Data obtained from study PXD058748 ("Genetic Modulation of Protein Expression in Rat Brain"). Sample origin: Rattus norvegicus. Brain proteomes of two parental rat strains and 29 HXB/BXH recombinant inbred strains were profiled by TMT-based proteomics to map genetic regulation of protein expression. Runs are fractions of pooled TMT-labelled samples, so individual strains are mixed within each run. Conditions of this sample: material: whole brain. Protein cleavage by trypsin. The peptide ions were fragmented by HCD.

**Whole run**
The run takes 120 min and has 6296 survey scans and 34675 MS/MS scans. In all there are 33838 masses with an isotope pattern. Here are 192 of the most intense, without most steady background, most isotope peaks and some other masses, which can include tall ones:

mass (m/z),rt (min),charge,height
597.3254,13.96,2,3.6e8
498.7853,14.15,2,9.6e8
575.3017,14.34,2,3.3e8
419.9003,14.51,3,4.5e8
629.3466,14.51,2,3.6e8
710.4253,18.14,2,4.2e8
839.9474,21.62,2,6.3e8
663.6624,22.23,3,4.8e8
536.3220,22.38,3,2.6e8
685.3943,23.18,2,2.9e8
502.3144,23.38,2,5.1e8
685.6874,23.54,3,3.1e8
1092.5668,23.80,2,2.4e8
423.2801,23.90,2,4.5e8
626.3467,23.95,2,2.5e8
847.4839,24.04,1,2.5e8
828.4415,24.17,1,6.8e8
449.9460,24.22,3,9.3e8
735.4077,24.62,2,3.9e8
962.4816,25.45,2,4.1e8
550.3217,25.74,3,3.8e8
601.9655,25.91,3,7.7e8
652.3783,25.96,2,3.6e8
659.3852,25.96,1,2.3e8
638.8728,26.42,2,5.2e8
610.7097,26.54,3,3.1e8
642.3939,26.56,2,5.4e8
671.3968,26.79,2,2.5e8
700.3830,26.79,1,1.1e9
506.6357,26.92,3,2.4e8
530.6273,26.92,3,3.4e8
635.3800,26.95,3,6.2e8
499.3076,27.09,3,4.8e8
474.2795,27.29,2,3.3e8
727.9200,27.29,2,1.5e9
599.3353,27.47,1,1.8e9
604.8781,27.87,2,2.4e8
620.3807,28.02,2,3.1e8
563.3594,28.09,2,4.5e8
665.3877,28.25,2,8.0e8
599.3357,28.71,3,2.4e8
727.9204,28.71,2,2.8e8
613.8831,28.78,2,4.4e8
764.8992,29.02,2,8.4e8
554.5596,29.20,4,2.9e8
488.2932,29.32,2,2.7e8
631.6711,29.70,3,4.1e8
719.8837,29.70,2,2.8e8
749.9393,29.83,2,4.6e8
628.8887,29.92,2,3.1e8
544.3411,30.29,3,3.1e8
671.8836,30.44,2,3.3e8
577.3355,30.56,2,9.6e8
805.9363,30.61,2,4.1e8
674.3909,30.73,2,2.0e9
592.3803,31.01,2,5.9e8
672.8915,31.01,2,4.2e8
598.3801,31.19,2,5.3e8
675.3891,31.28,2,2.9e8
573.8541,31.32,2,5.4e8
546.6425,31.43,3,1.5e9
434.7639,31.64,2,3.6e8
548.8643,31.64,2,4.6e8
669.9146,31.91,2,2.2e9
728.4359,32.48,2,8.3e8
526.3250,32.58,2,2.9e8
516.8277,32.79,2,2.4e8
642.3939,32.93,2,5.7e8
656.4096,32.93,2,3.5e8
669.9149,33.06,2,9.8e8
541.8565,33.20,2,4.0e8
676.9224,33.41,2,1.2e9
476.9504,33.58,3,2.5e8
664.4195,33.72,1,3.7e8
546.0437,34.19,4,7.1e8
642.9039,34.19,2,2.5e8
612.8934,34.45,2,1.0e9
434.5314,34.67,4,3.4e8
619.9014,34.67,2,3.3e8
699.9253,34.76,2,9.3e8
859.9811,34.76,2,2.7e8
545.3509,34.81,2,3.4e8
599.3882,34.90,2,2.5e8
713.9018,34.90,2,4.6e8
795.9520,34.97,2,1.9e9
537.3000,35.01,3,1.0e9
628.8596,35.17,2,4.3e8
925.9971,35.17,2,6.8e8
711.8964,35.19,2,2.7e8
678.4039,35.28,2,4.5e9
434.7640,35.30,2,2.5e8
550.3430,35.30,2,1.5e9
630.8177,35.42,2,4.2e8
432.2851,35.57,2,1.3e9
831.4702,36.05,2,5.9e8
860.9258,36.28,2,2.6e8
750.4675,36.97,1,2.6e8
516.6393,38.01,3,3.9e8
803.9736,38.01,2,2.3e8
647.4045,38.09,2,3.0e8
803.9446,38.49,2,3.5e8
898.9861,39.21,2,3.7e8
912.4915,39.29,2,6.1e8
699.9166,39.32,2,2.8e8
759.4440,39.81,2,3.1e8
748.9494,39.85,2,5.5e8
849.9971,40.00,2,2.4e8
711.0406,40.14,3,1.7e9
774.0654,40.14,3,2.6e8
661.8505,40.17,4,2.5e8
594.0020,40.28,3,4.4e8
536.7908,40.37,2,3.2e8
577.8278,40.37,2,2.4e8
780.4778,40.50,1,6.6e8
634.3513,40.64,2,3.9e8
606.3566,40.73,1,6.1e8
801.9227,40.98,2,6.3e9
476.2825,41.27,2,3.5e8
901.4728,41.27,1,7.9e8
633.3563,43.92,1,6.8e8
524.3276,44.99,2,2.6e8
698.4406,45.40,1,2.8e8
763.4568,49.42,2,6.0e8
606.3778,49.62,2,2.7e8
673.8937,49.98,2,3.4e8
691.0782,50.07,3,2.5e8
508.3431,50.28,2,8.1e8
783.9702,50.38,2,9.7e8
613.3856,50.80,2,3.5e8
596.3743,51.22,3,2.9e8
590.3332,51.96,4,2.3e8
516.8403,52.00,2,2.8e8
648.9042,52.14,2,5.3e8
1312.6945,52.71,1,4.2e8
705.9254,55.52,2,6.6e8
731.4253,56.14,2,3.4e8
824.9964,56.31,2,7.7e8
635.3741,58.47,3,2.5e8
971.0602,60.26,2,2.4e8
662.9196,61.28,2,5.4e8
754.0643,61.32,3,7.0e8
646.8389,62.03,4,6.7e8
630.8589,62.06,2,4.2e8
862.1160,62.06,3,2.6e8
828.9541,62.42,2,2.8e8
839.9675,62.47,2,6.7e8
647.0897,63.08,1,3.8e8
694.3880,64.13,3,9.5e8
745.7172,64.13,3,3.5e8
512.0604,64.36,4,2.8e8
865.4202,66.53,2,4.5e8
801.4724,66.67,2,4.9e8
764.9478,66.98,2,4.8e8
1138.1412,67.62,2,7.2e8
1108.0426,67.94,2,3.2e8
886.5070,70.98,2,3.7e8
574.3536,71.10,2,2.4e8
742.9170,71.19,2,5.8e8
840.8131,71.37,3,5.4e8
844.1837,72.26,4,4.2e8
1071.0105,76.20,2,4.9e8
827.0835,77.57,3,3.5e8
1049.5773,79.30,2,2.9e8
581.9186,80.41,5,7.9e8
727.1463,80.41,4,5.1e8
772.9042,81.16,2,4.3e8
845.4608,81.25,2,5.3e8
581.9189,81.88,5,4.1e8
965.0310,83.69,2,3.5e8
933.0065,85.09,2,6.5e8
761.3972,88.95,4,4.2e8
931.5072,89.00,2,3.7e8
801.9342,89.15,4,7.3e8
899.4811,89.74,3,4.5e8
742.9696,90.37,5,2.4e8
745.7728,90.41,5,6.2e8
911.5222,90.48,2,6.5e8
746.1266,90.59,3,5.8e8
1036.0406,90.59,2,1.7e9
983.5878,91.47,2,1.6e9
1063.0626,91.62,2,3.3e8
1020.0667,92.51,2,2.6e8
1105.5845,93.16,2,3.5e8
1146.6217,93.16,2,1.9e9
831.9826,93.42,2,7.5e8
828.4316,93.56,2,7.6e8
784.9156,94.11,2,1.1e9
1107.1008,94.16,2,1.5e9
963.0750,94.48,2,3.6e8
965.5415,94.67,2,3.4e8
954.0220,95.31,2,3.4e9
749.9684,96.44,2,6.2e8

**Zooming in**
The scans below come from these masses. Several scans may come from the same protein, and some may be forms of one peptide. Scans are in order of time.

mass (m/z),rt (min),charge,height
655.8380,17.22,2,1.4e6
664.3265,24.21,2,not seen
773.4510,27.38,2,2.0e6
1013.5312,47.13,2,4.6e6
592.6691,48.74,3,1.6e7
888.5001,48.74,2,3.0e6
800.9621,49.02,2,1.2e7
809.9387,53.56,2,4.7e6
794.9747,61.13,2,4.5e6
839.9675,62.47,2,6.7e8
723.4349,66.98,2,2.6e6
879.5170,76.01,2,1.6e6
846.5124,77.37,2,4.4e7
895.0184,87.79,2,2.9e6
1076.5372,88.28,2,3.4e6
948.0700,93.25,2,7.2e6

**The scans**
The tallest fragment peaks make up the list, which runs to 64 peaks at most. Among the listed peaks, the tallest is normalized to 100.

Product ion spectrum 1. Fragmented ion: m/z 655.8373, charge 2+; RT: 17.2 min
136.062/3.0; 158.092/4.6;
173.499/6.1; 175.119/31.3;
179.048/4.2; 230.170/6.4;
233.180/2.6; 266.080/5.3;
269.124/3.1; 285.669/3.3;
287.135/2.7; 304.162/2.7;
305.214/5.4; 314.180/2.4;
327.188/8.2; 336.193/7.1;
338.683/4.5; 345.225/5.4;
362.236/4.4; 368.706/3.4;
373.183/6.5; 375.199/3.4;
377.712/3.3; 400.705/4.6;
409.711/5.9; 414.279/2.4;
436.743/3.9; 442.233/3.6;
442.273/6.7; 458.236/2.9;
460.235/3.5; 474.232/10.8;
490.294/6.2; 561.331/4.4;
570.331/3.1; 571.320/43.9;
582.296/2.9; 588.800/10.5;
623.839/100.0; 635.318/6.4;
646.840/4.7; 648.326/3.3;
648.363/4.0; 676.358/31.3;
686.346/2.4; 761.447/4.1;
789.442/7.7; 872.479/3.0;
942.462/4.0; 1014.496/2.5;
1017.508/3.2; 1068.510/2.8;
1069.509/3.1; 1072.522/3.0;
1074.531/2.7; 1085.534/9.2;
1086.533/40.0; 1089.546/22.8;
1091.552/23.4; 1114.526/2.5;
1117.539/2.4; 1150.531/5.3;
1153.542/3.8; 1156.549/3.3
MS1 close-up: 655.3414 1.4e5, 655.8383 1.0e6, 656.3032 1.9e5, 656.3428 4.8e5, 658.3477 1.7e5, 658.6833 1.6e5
Ion assignments: y1-NH3 (158.092), y1 (175.119), y2-NH3 (287.135), y2 (304.162), whole tag (305.214), b1 (362.236), y3 (375.199), y4-CH4SO (458.236), b2 (490.294), b3 (561.331), y5-CH4SO (571.320), parent-CH4SO 2+ (623.839), y5 (635.318), a4 (648.363), b4 (676.358), y6-CH4SO (686.346), a5 (761.447), b5 (789.442), b6-CH4SO (872.479)
Best candidate: [TMTpro]-GQADLM[Oxidation]AER 99%
Source protein: Synaptic vesicle glycoprotein 2B (Sv2b, Q63564)

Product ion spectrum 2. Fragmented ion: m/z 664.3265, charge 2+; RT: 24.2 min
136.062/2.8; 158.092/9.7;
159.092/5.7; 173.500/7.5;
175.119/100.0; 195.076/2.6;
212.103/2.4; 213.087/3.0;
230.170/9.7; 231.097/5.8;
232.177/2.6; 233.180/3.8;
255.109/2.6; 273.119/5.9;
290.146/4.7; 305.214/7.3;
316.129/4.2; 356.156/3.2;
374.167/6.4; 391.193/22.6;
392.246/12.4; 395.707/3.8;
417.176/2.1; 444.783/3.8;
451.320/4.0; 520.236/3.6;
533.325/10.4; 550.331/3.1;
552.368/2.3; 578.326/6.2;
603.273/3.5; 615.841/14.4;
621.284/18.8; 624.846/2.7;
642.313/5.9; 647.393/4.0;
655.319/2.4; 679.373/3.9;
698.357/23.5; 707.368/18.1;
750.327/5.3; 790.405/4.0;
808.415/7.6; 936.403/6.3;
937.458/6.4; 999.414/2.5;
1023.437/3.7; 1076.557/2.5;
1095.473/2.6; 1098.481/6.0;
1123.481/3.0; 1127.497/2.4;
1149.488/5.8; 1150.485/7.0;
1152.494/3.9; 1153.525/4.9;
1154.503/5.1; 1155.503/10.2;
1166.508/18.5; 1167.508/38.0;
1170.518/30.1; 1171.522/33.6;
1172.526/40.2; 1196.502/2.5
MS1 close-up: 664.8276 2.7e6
Ion assignments: y1-NH3 (158.092), W immonium (159.092), y1 (175.119), internal ET-H2O (213.087), internal ET (231.097), y2-NH3 (273.119), y2 (290.146), whole tag (305.214), internal WE (316.129), y3-NH3 (374.167), y3 (391.193), b1 (392.246), internal WET (417.176), y4 (520.236), a2 (550.331), b2 (578.326), y5-H2O (603.273), y5 (621.284), parent-H2O 2+ (655.319), a3 (679.373), b3 (707.368), y6 (750.327), b4-H2O (790.405), b4 (808.415), y7 (936.403), b5 (937.458), b7 (1153.525)
Best candidate: [TMTpro]-SWETETDR 99%
Source protein: ubiquitinyl hydrolase 1 (Usp24, A0A8I6A2B7)

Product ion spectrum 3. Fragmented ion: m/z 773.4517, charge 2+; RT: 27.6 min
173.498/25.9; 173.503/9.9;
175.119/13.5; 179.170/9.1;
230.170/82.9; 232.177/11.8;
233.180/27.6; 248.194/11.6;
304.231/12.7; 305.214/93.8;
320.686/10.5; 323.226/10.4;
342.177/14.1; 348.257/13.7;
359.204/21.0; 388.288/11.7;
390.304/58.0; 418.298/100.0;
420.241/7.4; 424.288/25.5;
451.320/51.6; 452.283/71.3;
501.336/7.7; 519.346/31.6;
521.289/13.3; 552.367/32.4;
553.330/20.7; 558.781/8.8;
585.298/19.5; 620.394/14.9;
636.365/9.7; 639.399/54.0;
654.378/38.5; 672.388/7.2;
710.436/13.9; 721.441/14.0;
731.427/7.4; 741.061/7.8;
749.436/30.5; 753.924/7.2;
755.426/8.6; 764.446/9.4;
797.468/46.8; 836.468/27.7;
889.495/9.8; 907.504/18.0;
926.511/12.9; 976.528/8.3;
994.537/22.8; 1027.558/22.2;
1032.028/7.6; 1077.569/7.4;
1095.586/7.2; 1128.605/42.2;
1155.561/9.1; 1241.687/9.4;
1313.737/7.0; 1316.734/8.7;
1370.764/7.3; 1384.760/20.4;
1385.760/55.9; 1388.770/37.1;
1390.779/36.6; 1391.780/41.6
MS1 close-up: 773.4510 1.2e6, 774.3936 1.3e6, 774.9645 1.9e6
Ion assignments: whole tag (305.214), a1 (390.304), b1 (418.298), y1 (451.320), b2-H2O (501.336), b2 (519.346), y2 (552.367), b3 (620.394), y3 (639.399), y4 (710.436), a4 (721.441), b4-H2O (731.427), b4 (749.436), parent-H2O 2+ (764.446), y5 (797.468), b5 (836.468), b6-H2O (889.495), b6 (907.504), y6 (926.511), b7-H2O (976.528), b7 (994.537), y7 (1027.558), b8-H2O (1077.569), b8 (1095.586), y8 (1128.605)
Best candidate: [TMTpro]-ITTESASTK[TMTpro] 99%
Source protein: Pleckstrin homology domain containing A5 (Plekha5, E9PTG5)

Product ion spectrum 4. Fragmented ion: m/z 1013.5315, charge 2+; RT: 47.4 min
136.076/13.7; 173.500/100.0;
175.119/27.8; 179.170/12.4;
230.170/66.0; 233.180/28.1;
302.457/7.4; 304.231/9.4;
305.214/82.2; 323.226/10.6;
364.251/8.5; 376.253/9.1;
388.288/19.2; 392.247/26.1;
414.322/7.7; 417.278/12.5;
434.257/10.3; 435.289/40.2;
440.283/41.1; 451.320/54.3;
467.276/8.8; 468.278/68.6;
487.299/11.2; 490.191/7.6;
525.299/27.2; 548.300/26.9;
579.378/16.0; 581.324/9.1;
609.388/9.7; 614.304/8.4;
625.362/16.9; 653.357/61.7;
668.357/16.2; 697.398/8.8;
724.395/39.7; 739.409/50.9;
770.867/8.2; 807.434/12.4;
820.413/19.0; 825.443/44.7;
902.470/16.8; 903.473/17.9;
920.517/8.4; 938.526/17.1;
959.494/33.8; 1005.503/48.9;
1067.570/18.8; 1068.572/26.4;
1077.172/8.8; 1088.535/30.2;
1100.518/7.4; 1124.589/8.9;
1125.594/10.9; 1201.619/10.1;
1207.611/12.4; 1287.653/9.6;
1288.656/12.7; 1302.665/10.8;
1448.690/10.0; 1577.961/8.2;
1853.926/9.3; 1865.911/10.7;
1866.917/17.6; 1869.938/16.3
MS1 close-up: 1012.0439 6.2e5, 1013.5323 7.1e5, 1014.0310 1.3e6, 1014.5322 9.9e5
Ion assignments: Y immonium (136.076), whole tag (305.214), a1 (440.283), y1 (451.320), b1 (468.278), b2 (525.299), y2 (579.378), a3 (625.362), b3 (653.357), b4 (724.395), y3 (739.409), b5-H2O (807.434), b5 (825.443), y4 (902.470), y4 M+1 (903.473), b6-H2O (920.517), b6 (938.526), y5 (959.494), b7 (1067.570), y6 (1088.535), b8 (1124.589), b8 M+1 (1125.594), y7 (1201.619), b9 (1287.653), b9 M+1 (1288.656), y8 (1302.665)
Best candidate: [TMTpro]-YGQATIEGYC[Carbamidomethyl]QK[TMTpro] 99%
Source protein: Phosphoacetylglucosamine mutase (Pgm3, A6I1U8)

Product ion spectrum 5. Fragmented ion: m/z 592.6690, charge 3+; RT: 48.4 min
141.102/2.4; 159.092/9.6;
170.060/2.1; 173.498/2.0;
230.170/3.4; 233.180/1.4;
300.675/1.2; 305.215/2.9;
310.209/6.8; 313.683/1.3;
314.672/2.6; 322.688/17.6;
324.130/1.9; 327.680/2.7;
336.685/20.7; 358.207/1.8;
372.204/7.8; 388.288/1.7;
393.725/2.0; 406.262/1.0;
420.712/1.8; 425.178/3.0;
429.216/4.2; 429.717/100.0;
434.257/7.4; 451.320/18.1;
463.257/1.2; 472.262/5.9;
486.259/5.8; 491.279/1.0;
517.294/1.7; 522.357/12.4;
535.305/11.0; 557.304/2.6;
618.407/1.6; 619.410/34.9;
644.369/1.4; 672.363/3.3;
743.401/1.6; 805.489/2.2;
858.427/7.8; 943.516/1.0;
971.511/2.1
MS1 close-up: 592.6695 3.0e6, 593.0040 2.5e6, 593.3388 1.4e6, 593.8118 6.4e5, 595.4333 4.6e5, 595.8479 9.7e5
Ion assignments: W immonium (159.092), whole tag (305.215), y3 2+ (310.209), internal HAD (324.130), b3-H2O 2+ (327.680), b3 2+ (336.685), b4 2+ (372.204), a1 (406.262), b5-H2O 2+ (420.712), internal THAD (425.178), b5 2+ (429.717), b1 (434.257), y1 (451.320), b6 2+ (486.259), y2 (522.357), b2 (535.305), y3 (619.410), a3 (644.369), b3 (672.363), b4 (743.401), y4 (805.489), b5 (858.427), a6 (943.516), b6 (971.511)
Best candidate: [TMTpro]-ETHADLWPAK[TMTpro] 99%
Source protein: Coatomer subunit beta' (Copb2, O35142)

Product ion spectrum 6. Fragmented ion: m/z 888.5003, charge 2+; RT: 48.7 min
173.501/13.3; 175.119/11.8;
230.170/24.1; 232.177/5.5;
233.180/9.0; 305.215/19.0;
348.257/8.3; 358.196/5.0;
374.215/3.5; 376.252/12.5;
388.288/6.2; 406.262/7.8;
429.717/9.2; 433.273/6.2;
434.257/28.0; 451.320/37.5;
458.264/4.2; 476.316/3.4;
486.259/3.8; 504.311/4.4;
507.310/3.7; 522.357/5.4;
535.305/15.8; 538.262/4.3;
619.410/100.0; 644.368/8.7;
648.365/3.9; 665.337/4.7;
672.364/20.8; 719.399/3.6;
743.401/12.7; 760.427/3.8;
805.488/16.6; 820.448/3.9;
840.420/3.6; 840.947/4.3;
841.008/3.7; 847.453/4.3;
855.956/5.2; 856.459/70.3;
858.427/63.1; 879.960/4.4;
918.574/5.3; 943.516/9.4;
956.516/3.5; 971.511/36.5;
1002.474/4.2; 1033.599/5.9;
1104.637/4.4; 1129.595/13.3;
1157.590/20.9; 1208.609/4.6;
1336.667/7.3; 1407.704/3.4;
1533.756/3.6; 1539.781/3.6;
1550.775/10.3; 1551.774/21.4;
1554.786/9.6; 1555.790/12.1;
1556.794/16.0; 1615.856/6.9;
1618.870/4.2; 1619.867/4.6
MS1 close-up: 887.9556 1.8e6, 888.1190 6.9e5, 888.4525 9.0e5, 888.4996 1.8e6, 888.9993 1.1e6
The same neutral mass as scan 5, at another charge and at about the same time. Recurring here: scan 5's b5, b5 2+, b6, b6 2+, y1, y2, y3 and y4.
Ion assignments: whole tag (305.215), a1 (406.262), b5 2+ (429.717), b1 (434.257), y1 (451.320), b6 2+ (486.259), a2 (507.310), y2 (522.357), b2 (535.305), y3 (619.410), a3 (644.368), b3 (672.364), b4 (743.401), y4 (805.488), b5-H2O (840.420), b5 (858.427), y5 (918.574), a6 (943.516), b6 (971.511), y6 (1033.599), y7 (1104.637), a7 (1129.595), b7 (1157.590)
Best candidate: [TMTpro]-ETHADLWPAK[TMTpro] 99%
Source protein: Coatomer subunit beta' (Copb2, O35142)
Probably mixed in: [TMTpro]-AGAGSATLSM[Oxidation]AYAGAR, charge 2, m/z 887.96; its peaks: y1 (175.119), y4 (374.215), b2 (433.273), b3 (504.311), b5 (648.365), b6 (719.399), b7 (820.448)

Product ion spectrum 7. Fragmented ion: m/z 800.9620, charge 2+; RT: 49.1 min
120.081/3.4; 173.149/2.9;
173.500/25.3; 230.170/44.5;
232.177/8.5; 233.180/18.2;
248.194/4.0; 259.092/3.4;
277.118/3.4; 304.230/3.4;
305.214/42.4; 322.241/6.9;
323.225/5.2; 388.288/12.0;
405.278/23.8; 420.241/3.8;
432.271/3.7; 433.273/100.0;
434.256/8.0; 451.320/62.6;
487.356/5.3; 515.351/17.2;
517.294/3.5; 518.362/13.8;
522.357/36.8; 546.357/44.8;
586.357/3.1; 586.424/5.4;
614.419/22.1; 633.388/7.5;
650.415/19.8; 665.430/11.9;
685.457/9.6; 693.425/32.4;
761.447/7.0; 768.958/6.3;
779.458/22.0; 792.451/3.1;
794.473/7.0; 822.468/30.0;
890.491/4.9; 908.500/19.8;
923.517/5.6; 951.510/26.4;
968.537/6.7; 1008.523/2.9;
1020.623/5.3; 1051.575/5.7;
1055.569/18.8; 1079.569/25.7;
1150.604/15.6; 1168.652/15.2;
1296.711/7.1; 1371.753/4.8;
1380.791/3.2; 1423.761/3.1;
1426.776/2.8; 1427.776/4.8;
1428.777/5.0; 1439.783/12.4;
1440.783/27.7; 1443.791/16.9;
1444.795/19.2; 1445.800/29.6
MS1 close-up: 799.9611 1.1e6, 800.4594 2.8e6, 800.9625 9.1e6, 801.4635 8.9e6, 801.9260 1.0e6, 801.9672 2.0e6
Ion assignments: F immonium (120.081), internal EE (259.092), internal FE (277.118), whole tag (305.214), a1 (405.278), b1 (433.273), y1 (451.320), a2 (518.362), y2 (522.357), b2 (546.357), y3-NH3 (633.388), y3 (650.415), a3 (665.430), b3 (693.425), y4-H2O (761.447), y4 (779.458), parent-NH3 2+ (792.451), a4 (794.473), b4 (822.468), y5-H2O (890.491), y5 (908.500), a5 (923.517), b5 (951.510), a6 (1051.575), y6 (1055.569), b6 (1079.569), b7 (1150.604), y7 (1168.652)
Best candidate: [TMTpro]-QLFEEQAK[TMTpro] 99%
Source protein: Lysine--tRNA ligase (Kars1, Q5XIM7)

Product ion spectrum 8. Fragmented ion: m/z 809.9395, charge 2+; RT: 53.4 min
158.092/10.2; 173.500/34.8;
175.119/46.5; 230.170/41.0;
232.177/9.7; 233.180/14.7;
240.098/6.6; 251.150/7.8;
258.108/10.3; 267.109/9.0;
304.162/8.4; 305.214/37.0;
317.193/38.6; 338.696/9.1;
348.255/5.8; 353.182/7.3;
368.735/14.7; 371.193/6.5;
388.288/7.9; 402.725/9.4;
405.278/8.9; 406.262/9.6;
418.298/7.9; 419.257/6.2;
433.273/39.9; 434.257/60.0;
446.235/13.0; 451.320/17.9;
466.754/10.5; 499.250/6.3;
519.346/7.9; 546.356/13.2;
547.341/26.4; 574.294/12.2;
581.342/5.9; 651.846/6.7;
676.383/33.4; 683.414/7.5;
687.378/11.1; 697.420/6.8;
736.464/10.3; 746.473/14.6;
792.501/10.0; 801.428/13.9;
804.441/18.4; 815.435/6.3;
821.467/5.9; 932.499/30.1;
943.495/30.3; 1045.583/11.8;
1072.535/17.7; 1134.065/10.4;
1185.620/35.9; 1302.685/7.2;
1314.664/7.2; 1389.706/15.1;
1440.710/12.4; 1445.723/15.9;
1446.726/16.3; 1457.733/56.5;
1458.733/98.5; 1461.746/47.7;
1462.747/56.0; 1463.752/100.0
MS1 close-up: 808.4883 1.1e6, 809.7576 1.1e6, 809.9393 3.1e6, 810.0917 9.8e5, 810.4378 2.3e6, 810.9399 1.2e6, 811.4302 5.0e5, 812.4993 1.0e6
Ion assignments: y1-NH3 (158.092), y1 (175.119), whole tag (305.214), y3 (317.193), internal LEQ-H2O (353.182), internal LEQ (371.193), a1 (406.262), b1 (434.257), y4 (446.235), internal LEQQ (499.250), a2 (519.346), b2 (547.341), y5 (574.294), b3 (676.383), y6 (687.378), parent-NH3 2+ (801.428), b4 (804.441), y7 (815.435), b5 (932.499), y8 (943.495), b6 (1045.583), y9 (1072.535), y10 (1185.620), b8 (1302.685)
Best candidate: [TMTpro]-ELEQQLQEAAR 99%
Source protein: Pleckstrin homology-like domain, family B, member 1 (Phldb1, A0ABK0LXJ5)

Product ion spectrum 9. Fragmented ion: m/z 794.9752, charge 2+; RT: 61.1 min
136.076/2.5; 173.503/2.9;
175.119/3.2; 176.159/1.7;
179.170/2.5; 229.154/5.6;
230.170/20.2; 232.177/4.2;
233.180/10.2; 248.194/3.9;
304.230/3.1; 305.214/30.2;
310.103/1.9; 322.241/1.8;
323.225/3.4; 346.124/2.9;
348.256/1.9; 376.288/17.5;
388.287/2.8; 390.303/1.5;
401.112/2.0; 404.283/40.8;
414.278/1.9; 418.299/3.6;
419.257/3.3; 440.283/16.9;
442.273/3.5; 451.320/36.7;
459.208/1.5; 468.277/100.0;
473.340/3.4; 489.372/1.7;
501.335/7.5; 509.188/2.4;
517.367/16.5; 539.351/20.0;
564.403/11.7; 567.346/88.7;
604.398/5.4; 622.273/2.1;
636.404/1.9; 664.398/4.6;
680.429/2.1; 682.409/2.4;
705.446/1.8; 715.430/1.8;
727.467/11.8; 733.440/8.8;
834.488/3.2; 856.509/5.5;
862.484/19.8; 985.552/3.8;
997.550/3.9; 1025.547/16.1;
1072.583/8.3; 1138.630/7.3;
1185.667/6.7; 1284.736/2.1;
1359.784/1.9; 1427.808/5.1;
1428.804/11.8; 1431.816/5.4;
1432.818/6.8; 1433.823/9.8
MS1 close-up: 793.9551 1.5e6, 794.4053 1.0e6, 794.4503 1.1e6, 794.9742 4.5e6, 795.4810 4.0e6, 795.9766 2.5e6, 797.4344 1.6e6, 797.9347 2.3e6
Ion assignments: Y immonium (136.076), whole tag (305.214), internal SEE (346.124), a1 (376.288), b1 (404.283), y1 (451.320), internal ISEE (459.208), a2 (489.372), internal SEEY (509.188), b2 (517.367), y2 (564.403), b3 (604.398), a4 (705.446), b4-H2O (715.430), y3 (727.467), b4 (733.440), a5 (834.488), y4 (856.509), b5 (862.484), y5 (985.552), a6 (997.550), b6 (1025.547), y6 (1072.583), b7 (1138.630), y7 (1185.667)
Best candidate: [TMTpro]-VISEEYIK[TMTpro] 99%
Source protein: Archaemetzincin-2 (Amz2, Q400C7)

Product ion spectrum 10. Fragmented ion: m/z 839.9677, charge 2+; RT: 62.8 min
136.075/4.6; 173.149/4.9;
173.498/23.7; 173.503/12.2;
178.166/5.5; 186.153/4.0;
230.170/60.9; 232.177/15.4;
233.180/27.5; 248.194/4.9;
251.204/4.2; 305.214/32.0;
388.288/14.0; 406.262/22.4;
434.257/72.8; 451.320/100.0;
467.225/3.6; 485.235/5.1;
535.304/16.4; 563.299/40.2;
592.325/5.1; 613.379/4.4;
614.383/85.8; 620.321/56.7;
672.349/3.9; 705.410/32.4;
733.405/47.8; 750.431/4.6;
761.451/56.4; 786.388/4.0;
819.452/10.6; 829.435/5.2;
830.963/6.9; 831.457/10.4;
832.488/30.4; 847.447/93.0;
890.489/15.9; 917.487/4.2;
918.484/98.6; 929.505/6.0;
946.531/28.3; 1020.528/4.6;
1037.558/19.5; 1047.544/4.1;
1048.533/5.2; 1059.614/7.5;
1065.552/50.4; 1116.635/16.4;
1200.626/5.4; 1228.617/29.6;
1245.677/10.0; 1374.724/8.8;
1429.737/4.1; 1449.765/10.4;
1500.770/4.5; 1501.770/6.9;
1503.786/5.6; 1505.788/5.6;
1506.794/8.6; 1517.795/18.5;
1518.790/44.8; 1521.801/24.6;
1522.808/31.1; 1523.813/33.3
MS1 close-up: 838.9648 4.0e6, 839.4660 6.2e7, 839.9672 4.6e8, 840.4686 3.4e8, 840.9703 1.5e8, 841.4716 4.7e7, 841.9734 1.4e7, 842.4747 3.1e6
Ion assignments: Y immonium (136.075), whole tag (305.214), a1 (406.262), b1 (434.257), y1 (451.320), a2 (535.304), b2 (563.299), a3 (592.325), y2 (614.383), b3 (620.321), a4 (705.410), b4 (733.405), y3 (761.451), a5 (819.452), b5-H2O (829.435), parent-H2O 2+ (830.963), parent-NH3 2+ (831.457), y4 (832.488), b5 (847.447), a6 (890.489), b6 (918.484), y5-NH3 (929.505), y5 (946.531), a7 (1037.558), b7-H2O (1047.544), b7-NH3 (1048.533), y6 (1059.614), b7 (1065.552), y7 (1116.635), a8 (1200.626), b8 (1228.617), y8 (1245.677)
Best candidate: [TMTpro]-EEGLNAFYK[TMTpro] 99%
Source protein: Solute carrier family 25 member 3 (Slc25a3, P16036)

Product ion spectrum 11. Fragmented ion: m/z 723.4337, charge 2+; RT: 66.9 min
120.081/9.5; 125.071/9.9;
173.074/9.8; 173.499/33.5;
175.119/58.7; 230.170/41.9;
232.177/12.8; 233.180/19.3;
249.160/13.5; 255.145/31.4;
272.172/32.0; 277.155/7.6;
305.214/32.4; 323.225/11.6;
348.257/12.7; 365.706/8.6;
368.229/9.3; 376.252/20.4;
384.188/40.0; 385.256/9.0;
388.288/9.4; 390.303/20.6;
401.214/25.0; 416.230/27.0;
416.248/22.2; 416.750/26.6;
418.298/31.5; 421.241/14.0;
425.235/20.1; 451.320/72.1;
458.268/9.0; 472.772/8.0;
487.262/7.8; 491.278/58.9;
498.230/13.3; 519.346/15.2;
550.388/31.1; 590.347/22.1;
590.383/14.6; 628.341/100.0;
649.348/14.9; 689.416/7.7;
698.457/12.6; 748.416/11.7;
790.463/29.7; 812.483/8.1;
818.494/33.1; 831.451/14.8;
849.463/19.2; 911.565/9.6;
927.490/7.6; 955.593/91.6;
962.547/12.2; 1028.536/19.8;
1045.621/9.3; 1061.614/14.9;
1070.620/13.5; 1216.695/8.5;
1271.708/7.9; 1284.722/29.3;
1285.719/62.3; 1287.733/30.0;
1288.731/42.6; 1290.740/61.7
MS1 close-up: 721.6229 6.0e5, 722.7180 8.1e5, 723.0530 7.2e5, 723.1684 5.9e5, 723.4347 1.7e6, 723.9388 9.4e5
Ion assignments: y1 (175.119), y2-NH3 (255.145), y2 (272.172), whole tag (305.214), a1 (348.257), y3-NH3 (368.229), b1 (376.252), y3 (385.256), b2 (491.278), b4 (649.348), y6 (698.457), b5 (748.416), b6-H2O (831.451), b6 (849.463), y9 (955.593), b7 (962.547), b8 (1061.614), y10 (1070.620)
Best candidate: [TMTpro]-ADGTVTLVLPR 99%
Source protein: Metallo-beta-lactamase domain-containing protein 1 (Mblac1, Q6AYD1)

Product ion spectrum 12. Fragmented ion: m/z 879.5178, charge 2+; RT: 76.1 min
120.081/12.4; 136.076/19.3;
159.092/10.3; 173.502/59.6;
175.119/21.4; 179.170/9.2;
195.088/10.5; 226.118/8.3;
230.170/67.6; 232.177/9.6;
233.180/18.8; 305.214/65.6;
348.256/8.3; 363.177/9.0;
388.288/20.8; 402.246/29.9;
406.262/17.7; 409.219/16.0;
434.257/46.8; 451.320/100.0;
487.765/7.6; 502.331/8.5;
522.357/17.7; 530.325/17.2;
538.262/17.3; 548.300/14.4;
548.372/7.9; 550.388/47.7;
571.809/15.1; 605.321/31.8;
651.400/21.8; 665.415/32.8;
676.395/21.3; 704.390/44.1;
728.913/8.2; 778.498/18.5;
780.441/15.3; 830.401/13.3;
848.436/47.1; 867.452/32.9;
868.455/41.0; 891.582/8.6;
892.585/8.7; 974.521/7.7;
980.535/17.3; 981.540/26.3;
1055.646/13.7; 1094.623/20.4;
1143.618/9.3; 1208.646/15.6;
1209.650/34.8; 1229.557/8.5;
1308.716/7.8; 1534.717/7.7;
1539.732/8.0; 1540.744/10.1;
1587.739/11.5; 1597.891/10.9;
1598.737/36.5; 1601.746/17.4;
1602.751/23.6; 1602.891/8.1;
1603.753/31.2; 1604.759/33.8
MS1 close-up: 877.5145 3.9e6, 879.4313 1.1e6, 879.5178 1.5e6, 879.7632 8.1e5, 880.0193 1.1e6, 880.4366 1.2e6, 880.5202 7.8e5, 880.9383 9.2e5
Ion assignments: Y immonium (136.076), whole tag (305.214), a1 (406.262), b1 (434.257), y1 (451.320), b2 (548.300), y2 (550.388), b3 (605.321), y3 (665.415), a4 (676.395), b4 (704.390), y4 (778.498), b5 (867.452), y5 (891.582), y5 M+1 (892.585), b6 (980.535), b8 (1208.646)
Best candidate: [TMTpro]-ENGVYLIDVK[TMTpro] 99%
Source protein: Filamin A (Flna, A0A8I5ZV49)

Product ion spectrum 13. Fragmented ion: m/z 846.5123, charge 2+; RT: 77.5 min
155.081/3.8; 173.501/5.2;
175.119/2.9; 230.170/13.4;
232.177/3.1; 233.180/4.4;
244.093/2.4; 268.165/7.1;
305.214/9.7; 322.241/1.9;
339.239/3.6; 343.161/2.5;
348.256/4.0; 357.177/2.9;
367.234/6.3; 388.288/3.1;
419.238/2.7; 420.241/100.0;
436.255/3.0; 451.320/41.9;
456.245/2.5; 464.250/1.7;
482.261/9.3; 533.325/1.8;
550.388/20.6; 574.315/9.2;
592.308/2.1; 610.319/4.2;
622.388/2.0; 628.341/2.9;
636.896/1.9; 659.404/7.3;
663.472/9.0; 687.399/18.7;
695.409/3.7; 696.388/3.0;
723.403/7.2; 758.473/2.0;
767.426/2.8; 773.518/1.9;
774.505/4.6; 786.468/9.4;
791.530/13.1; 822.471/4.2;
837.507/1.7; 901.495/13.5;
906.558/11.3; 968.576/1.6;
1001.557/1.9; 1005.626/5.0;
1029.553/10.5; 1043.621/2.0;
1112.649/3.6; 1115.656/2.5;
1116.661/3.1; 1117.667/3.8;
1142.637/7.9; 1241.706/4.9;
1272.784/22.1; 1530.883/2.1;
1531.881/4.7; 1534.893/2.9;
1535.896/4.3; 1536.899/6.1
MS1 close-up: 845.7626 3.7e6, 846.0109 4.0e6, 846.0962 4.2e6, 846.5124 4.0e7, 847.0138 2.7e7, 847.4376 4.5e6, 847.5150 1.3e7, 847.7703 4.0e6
Ion assignments: internal PG (155.081), internal DQ (244.093), internal PGL (268.165), whole tag (305.214), internal VDQ (343.161), internal DQL (357.177), internal PGLV (367.234), b1 (420.241), y1 (451.320), internal LVDQ (456.245), internal PGLVD (482.261), y2 (550.388), b3 (574.315), internal PGLVDQ (610.319), y9 2+ (636.896), a4 (659.404), y3 (663.472), b4 (687.399), a5 (758.473), y4-H2O (773.518), y4-NH3 (774.505), b5 (786.468), y4 (791.530), parent-H2O 2+ (837.507), b6 (901.495), y5 (906.558), a7 (1001.557), y6 (1005.626), b7 (1029.553), b8 (1142.637), b9 (1241.706), y9 (1272.784)
Best candidate: [TMTpro]-DPGLVDQLVK[TMTpro] 99%
Source protein: Serine--tRNA ligase, cytoplasmic (Sars1, Q6P799)

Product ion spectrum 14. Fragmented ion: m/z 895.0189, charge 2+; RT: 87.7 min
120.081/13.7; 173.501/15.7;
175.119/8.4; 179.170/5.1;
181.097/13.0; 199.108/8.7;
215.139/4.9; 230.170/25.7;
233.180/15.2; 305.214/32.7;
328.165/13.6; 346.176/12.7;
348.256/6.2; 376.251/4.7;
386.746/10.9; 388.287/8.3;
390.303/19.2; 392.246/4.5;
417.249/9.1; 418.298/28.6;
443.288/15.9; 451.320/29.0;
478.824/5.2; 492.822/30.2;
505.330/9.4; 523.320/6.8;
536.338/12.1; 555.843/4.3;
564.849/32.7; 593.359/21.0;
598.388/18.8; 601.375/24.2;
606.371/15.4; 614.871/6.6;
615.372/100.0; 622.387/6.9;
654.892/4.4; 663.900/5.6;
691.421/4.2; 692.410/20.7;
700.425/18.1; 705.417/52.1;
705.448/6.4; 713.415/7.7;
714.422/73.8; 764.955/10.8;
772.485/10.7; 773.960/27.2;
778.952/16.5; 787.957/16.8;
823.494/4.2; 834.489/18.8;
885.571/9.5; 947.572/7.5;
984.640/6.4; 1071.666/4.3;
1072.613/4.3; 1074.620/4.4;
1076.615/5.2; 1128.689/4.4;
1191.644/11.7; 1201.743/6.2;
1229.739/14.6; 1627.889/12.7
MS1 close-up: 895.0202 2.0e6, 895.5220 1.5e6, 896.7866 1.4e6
Ion assignments: F immonium (120.081), whole tag (305.214), a1 (390.303), b1 (418.298), y1 (451.320), b2 (505.330), y2 (598.388), b4 (705.448), y3 (713.415), b5 (834.489), b6 (947.572), b7 (1076.615), b8 (1191.644)
Best candidate: [TMTpro]-ISTVELEDFK[TMTpro] 99%
Source protein: Asporin (Aspn, A0A1W2Q6A1)

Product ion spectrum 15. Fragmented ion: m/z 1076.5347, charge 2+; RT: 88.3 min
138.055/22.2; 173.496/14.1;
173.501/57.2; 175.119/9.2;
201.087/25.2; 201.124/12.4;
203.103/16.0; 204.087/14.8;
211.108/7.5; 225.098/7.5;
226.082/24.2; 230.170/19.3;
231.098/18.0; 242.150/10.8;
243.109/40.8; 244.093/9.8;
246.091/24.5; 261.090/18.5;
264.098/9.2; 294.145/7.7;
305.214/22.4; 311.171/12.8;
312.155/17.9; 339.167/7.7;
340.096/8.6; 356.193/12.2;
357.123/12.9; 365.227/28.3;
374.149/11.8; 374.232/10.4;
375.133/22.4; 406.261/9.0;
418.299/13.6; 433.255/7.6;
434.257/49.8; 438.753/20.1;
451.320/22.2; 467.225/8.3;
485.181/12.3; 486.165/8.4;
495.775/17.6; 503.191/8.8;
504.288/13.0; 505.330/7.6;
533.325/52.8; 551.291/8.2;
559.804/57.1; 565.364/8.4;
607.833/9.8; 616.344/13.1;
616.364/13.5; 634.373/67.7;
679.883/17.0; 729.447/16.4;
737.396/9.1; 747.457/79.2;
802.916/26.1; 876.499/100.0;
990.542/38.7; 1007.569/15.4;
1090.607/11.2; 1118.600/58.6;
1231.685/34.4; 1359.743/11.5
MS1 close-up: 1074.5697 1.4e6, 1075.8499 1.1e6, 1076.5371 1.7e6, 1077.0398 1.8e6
Ion assignments: y2-H2O (201.087), internal VT (201.124), internal TE-CO (203.103), internal EN-H2O (226.082), internal TE (231.098), internal QL (242.150), internal NQ (243.109), internal EN (244.093), internal NM (246.091), internal ME (261.090), whole tag (305.214), internal NQL (356.193), internal NME-H2O (357.123), internal QNM (374.149), internal NME (375.133), a1 (406.261), b1 (434.257), internal QNME (503.191), a2 (505.330), b2 (533.325), b3-H2O (616.364), b3 (634.373), b4-H2O (729.447), b4 (747.457), b5 (876.499), b6 (990.542), a7 (1090.607), b7 (1118.600), b8 (1231.685), b9 (1359.743)
Best candidate: [TMTpro]-EVTLENQLQNMEVTEA 90%
Source protein: Serine--tRNA ligase, cytoplasmic (Sars1, Q6P799)

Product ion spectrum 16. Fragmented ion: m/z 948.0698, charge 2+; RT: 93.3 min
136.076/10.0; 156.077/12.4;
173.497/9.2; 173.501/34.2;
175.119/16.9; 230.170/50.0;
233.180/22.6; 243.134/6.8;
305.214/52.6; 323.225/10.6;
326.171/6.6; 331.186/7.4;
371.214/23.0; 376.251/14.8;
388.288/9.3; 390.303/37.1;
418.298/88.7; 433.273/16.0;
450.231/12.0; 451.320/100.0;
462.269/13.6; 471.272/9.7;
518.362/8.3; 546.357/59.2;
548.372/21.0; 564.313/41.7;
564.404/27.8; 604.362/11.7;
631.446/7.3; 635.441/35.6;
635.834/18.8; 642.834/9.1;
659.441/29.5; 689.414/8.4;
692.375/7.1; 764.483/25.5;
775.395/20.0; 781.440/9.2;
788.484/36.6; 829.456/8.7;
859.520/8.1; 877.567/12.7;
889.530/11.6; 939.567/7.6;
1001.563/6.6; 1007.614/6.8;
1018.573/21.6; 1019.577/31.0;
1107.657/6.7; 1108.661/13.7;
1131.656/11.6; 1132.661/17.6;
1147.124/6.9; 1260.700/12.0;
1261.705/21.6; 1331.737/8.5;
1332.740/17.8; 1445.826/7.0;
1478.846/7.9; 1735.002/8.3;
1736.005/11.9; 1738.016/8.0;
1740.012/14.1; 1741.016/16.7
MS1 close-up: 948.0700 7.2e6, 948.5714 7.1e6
Ion assignments: internal LE (243.134), whole tag (305.214), a1 (390.303), b1 (418.298), y1 (451.320), a2 (518.362), b2 (546.357), y2 (564.404), a3 (631.446), y3 (635.441), b3 (659.441), y4 (764.483), b4 (788.484), y5 (877.567), b5 (889.530), b6 (1018.573), y7 (1107.657), b7 (1131.656), b8 (1260.700), b9 (1331.737)
Best candidate: [TMTpro]-LQLETEIEALK[TMTpro] 99%
Source protein: Keratin, type I cytoskeletal 18 (Krt18, Q5BJY9) (or a close relative)

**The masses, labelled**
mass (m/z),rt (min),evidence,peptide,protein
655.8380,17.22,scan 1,[TMTpro]-GQADLM[Oxidation]AER,Sv2b
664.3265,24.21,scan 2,[TMTpro]-SWETETDR,Usp24
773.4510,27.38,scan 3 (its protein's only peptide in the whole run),[TMTpro]-ITTESASTK[TMTpro],Plekha5 (rests on one peptide)
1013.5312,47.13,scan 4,[TMTpro]-YGQATIEGYC[Carbamidomethyl]QK[TMTpro],Pgm3
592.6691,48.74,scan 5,[TMTpro]-ETHADLWPAK[TMTpro],Copb2
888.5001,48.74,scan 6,[TMTpro]-ETHADLWPAK[TMTpro],Copb2
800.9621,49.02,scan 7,[TMTpro]-QLFEEQAK[TMTpro],Kars1
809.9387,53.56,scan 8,[TMTpro]-ELEQQLQEAAR,Phldb1
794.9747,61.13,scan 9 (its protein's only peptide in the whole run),[TMTpro]-VISEEYIK[TMTpro],Amz2 (rests on one peptide)
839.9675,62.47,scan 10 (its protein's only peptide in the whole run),[TMTpro]-EEGLNAFYK[TMTpro],Slc25a3 (rests on one peptide)
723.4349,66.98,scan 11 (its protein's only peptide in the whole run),[TMTpro]-ADGTVTLVLPR,Mblac1 (rests on one peptide)
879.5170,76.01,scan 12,[TMTpro]-ENGVYLIDVK[TMTpro],Flna
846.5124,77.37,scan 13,[TMTpro]-DPGLVDQLVK[TMTpro],Sars1
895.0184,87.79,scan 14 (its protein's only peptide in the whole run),[TMTpro]-ISTVELEDFK[TMTpro],Aspn (rests on one peptide)
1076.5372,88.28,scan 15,[TMTpro]-EVTLENQLQNMEVTEA,Sars1
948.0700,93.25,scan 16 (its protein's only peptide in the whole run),[TMTpro]-LQLETEIEALK[TMTpro],Krt18 (or a close relative) (rests on one peptide)

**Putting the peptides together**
- Scans 13 and 15: 2 peptides of Serine--tRNA ligase, cytoplasmic (Sars1, Q6P799). These scans cover residues 29-38 and 497-512 of its 512 residues.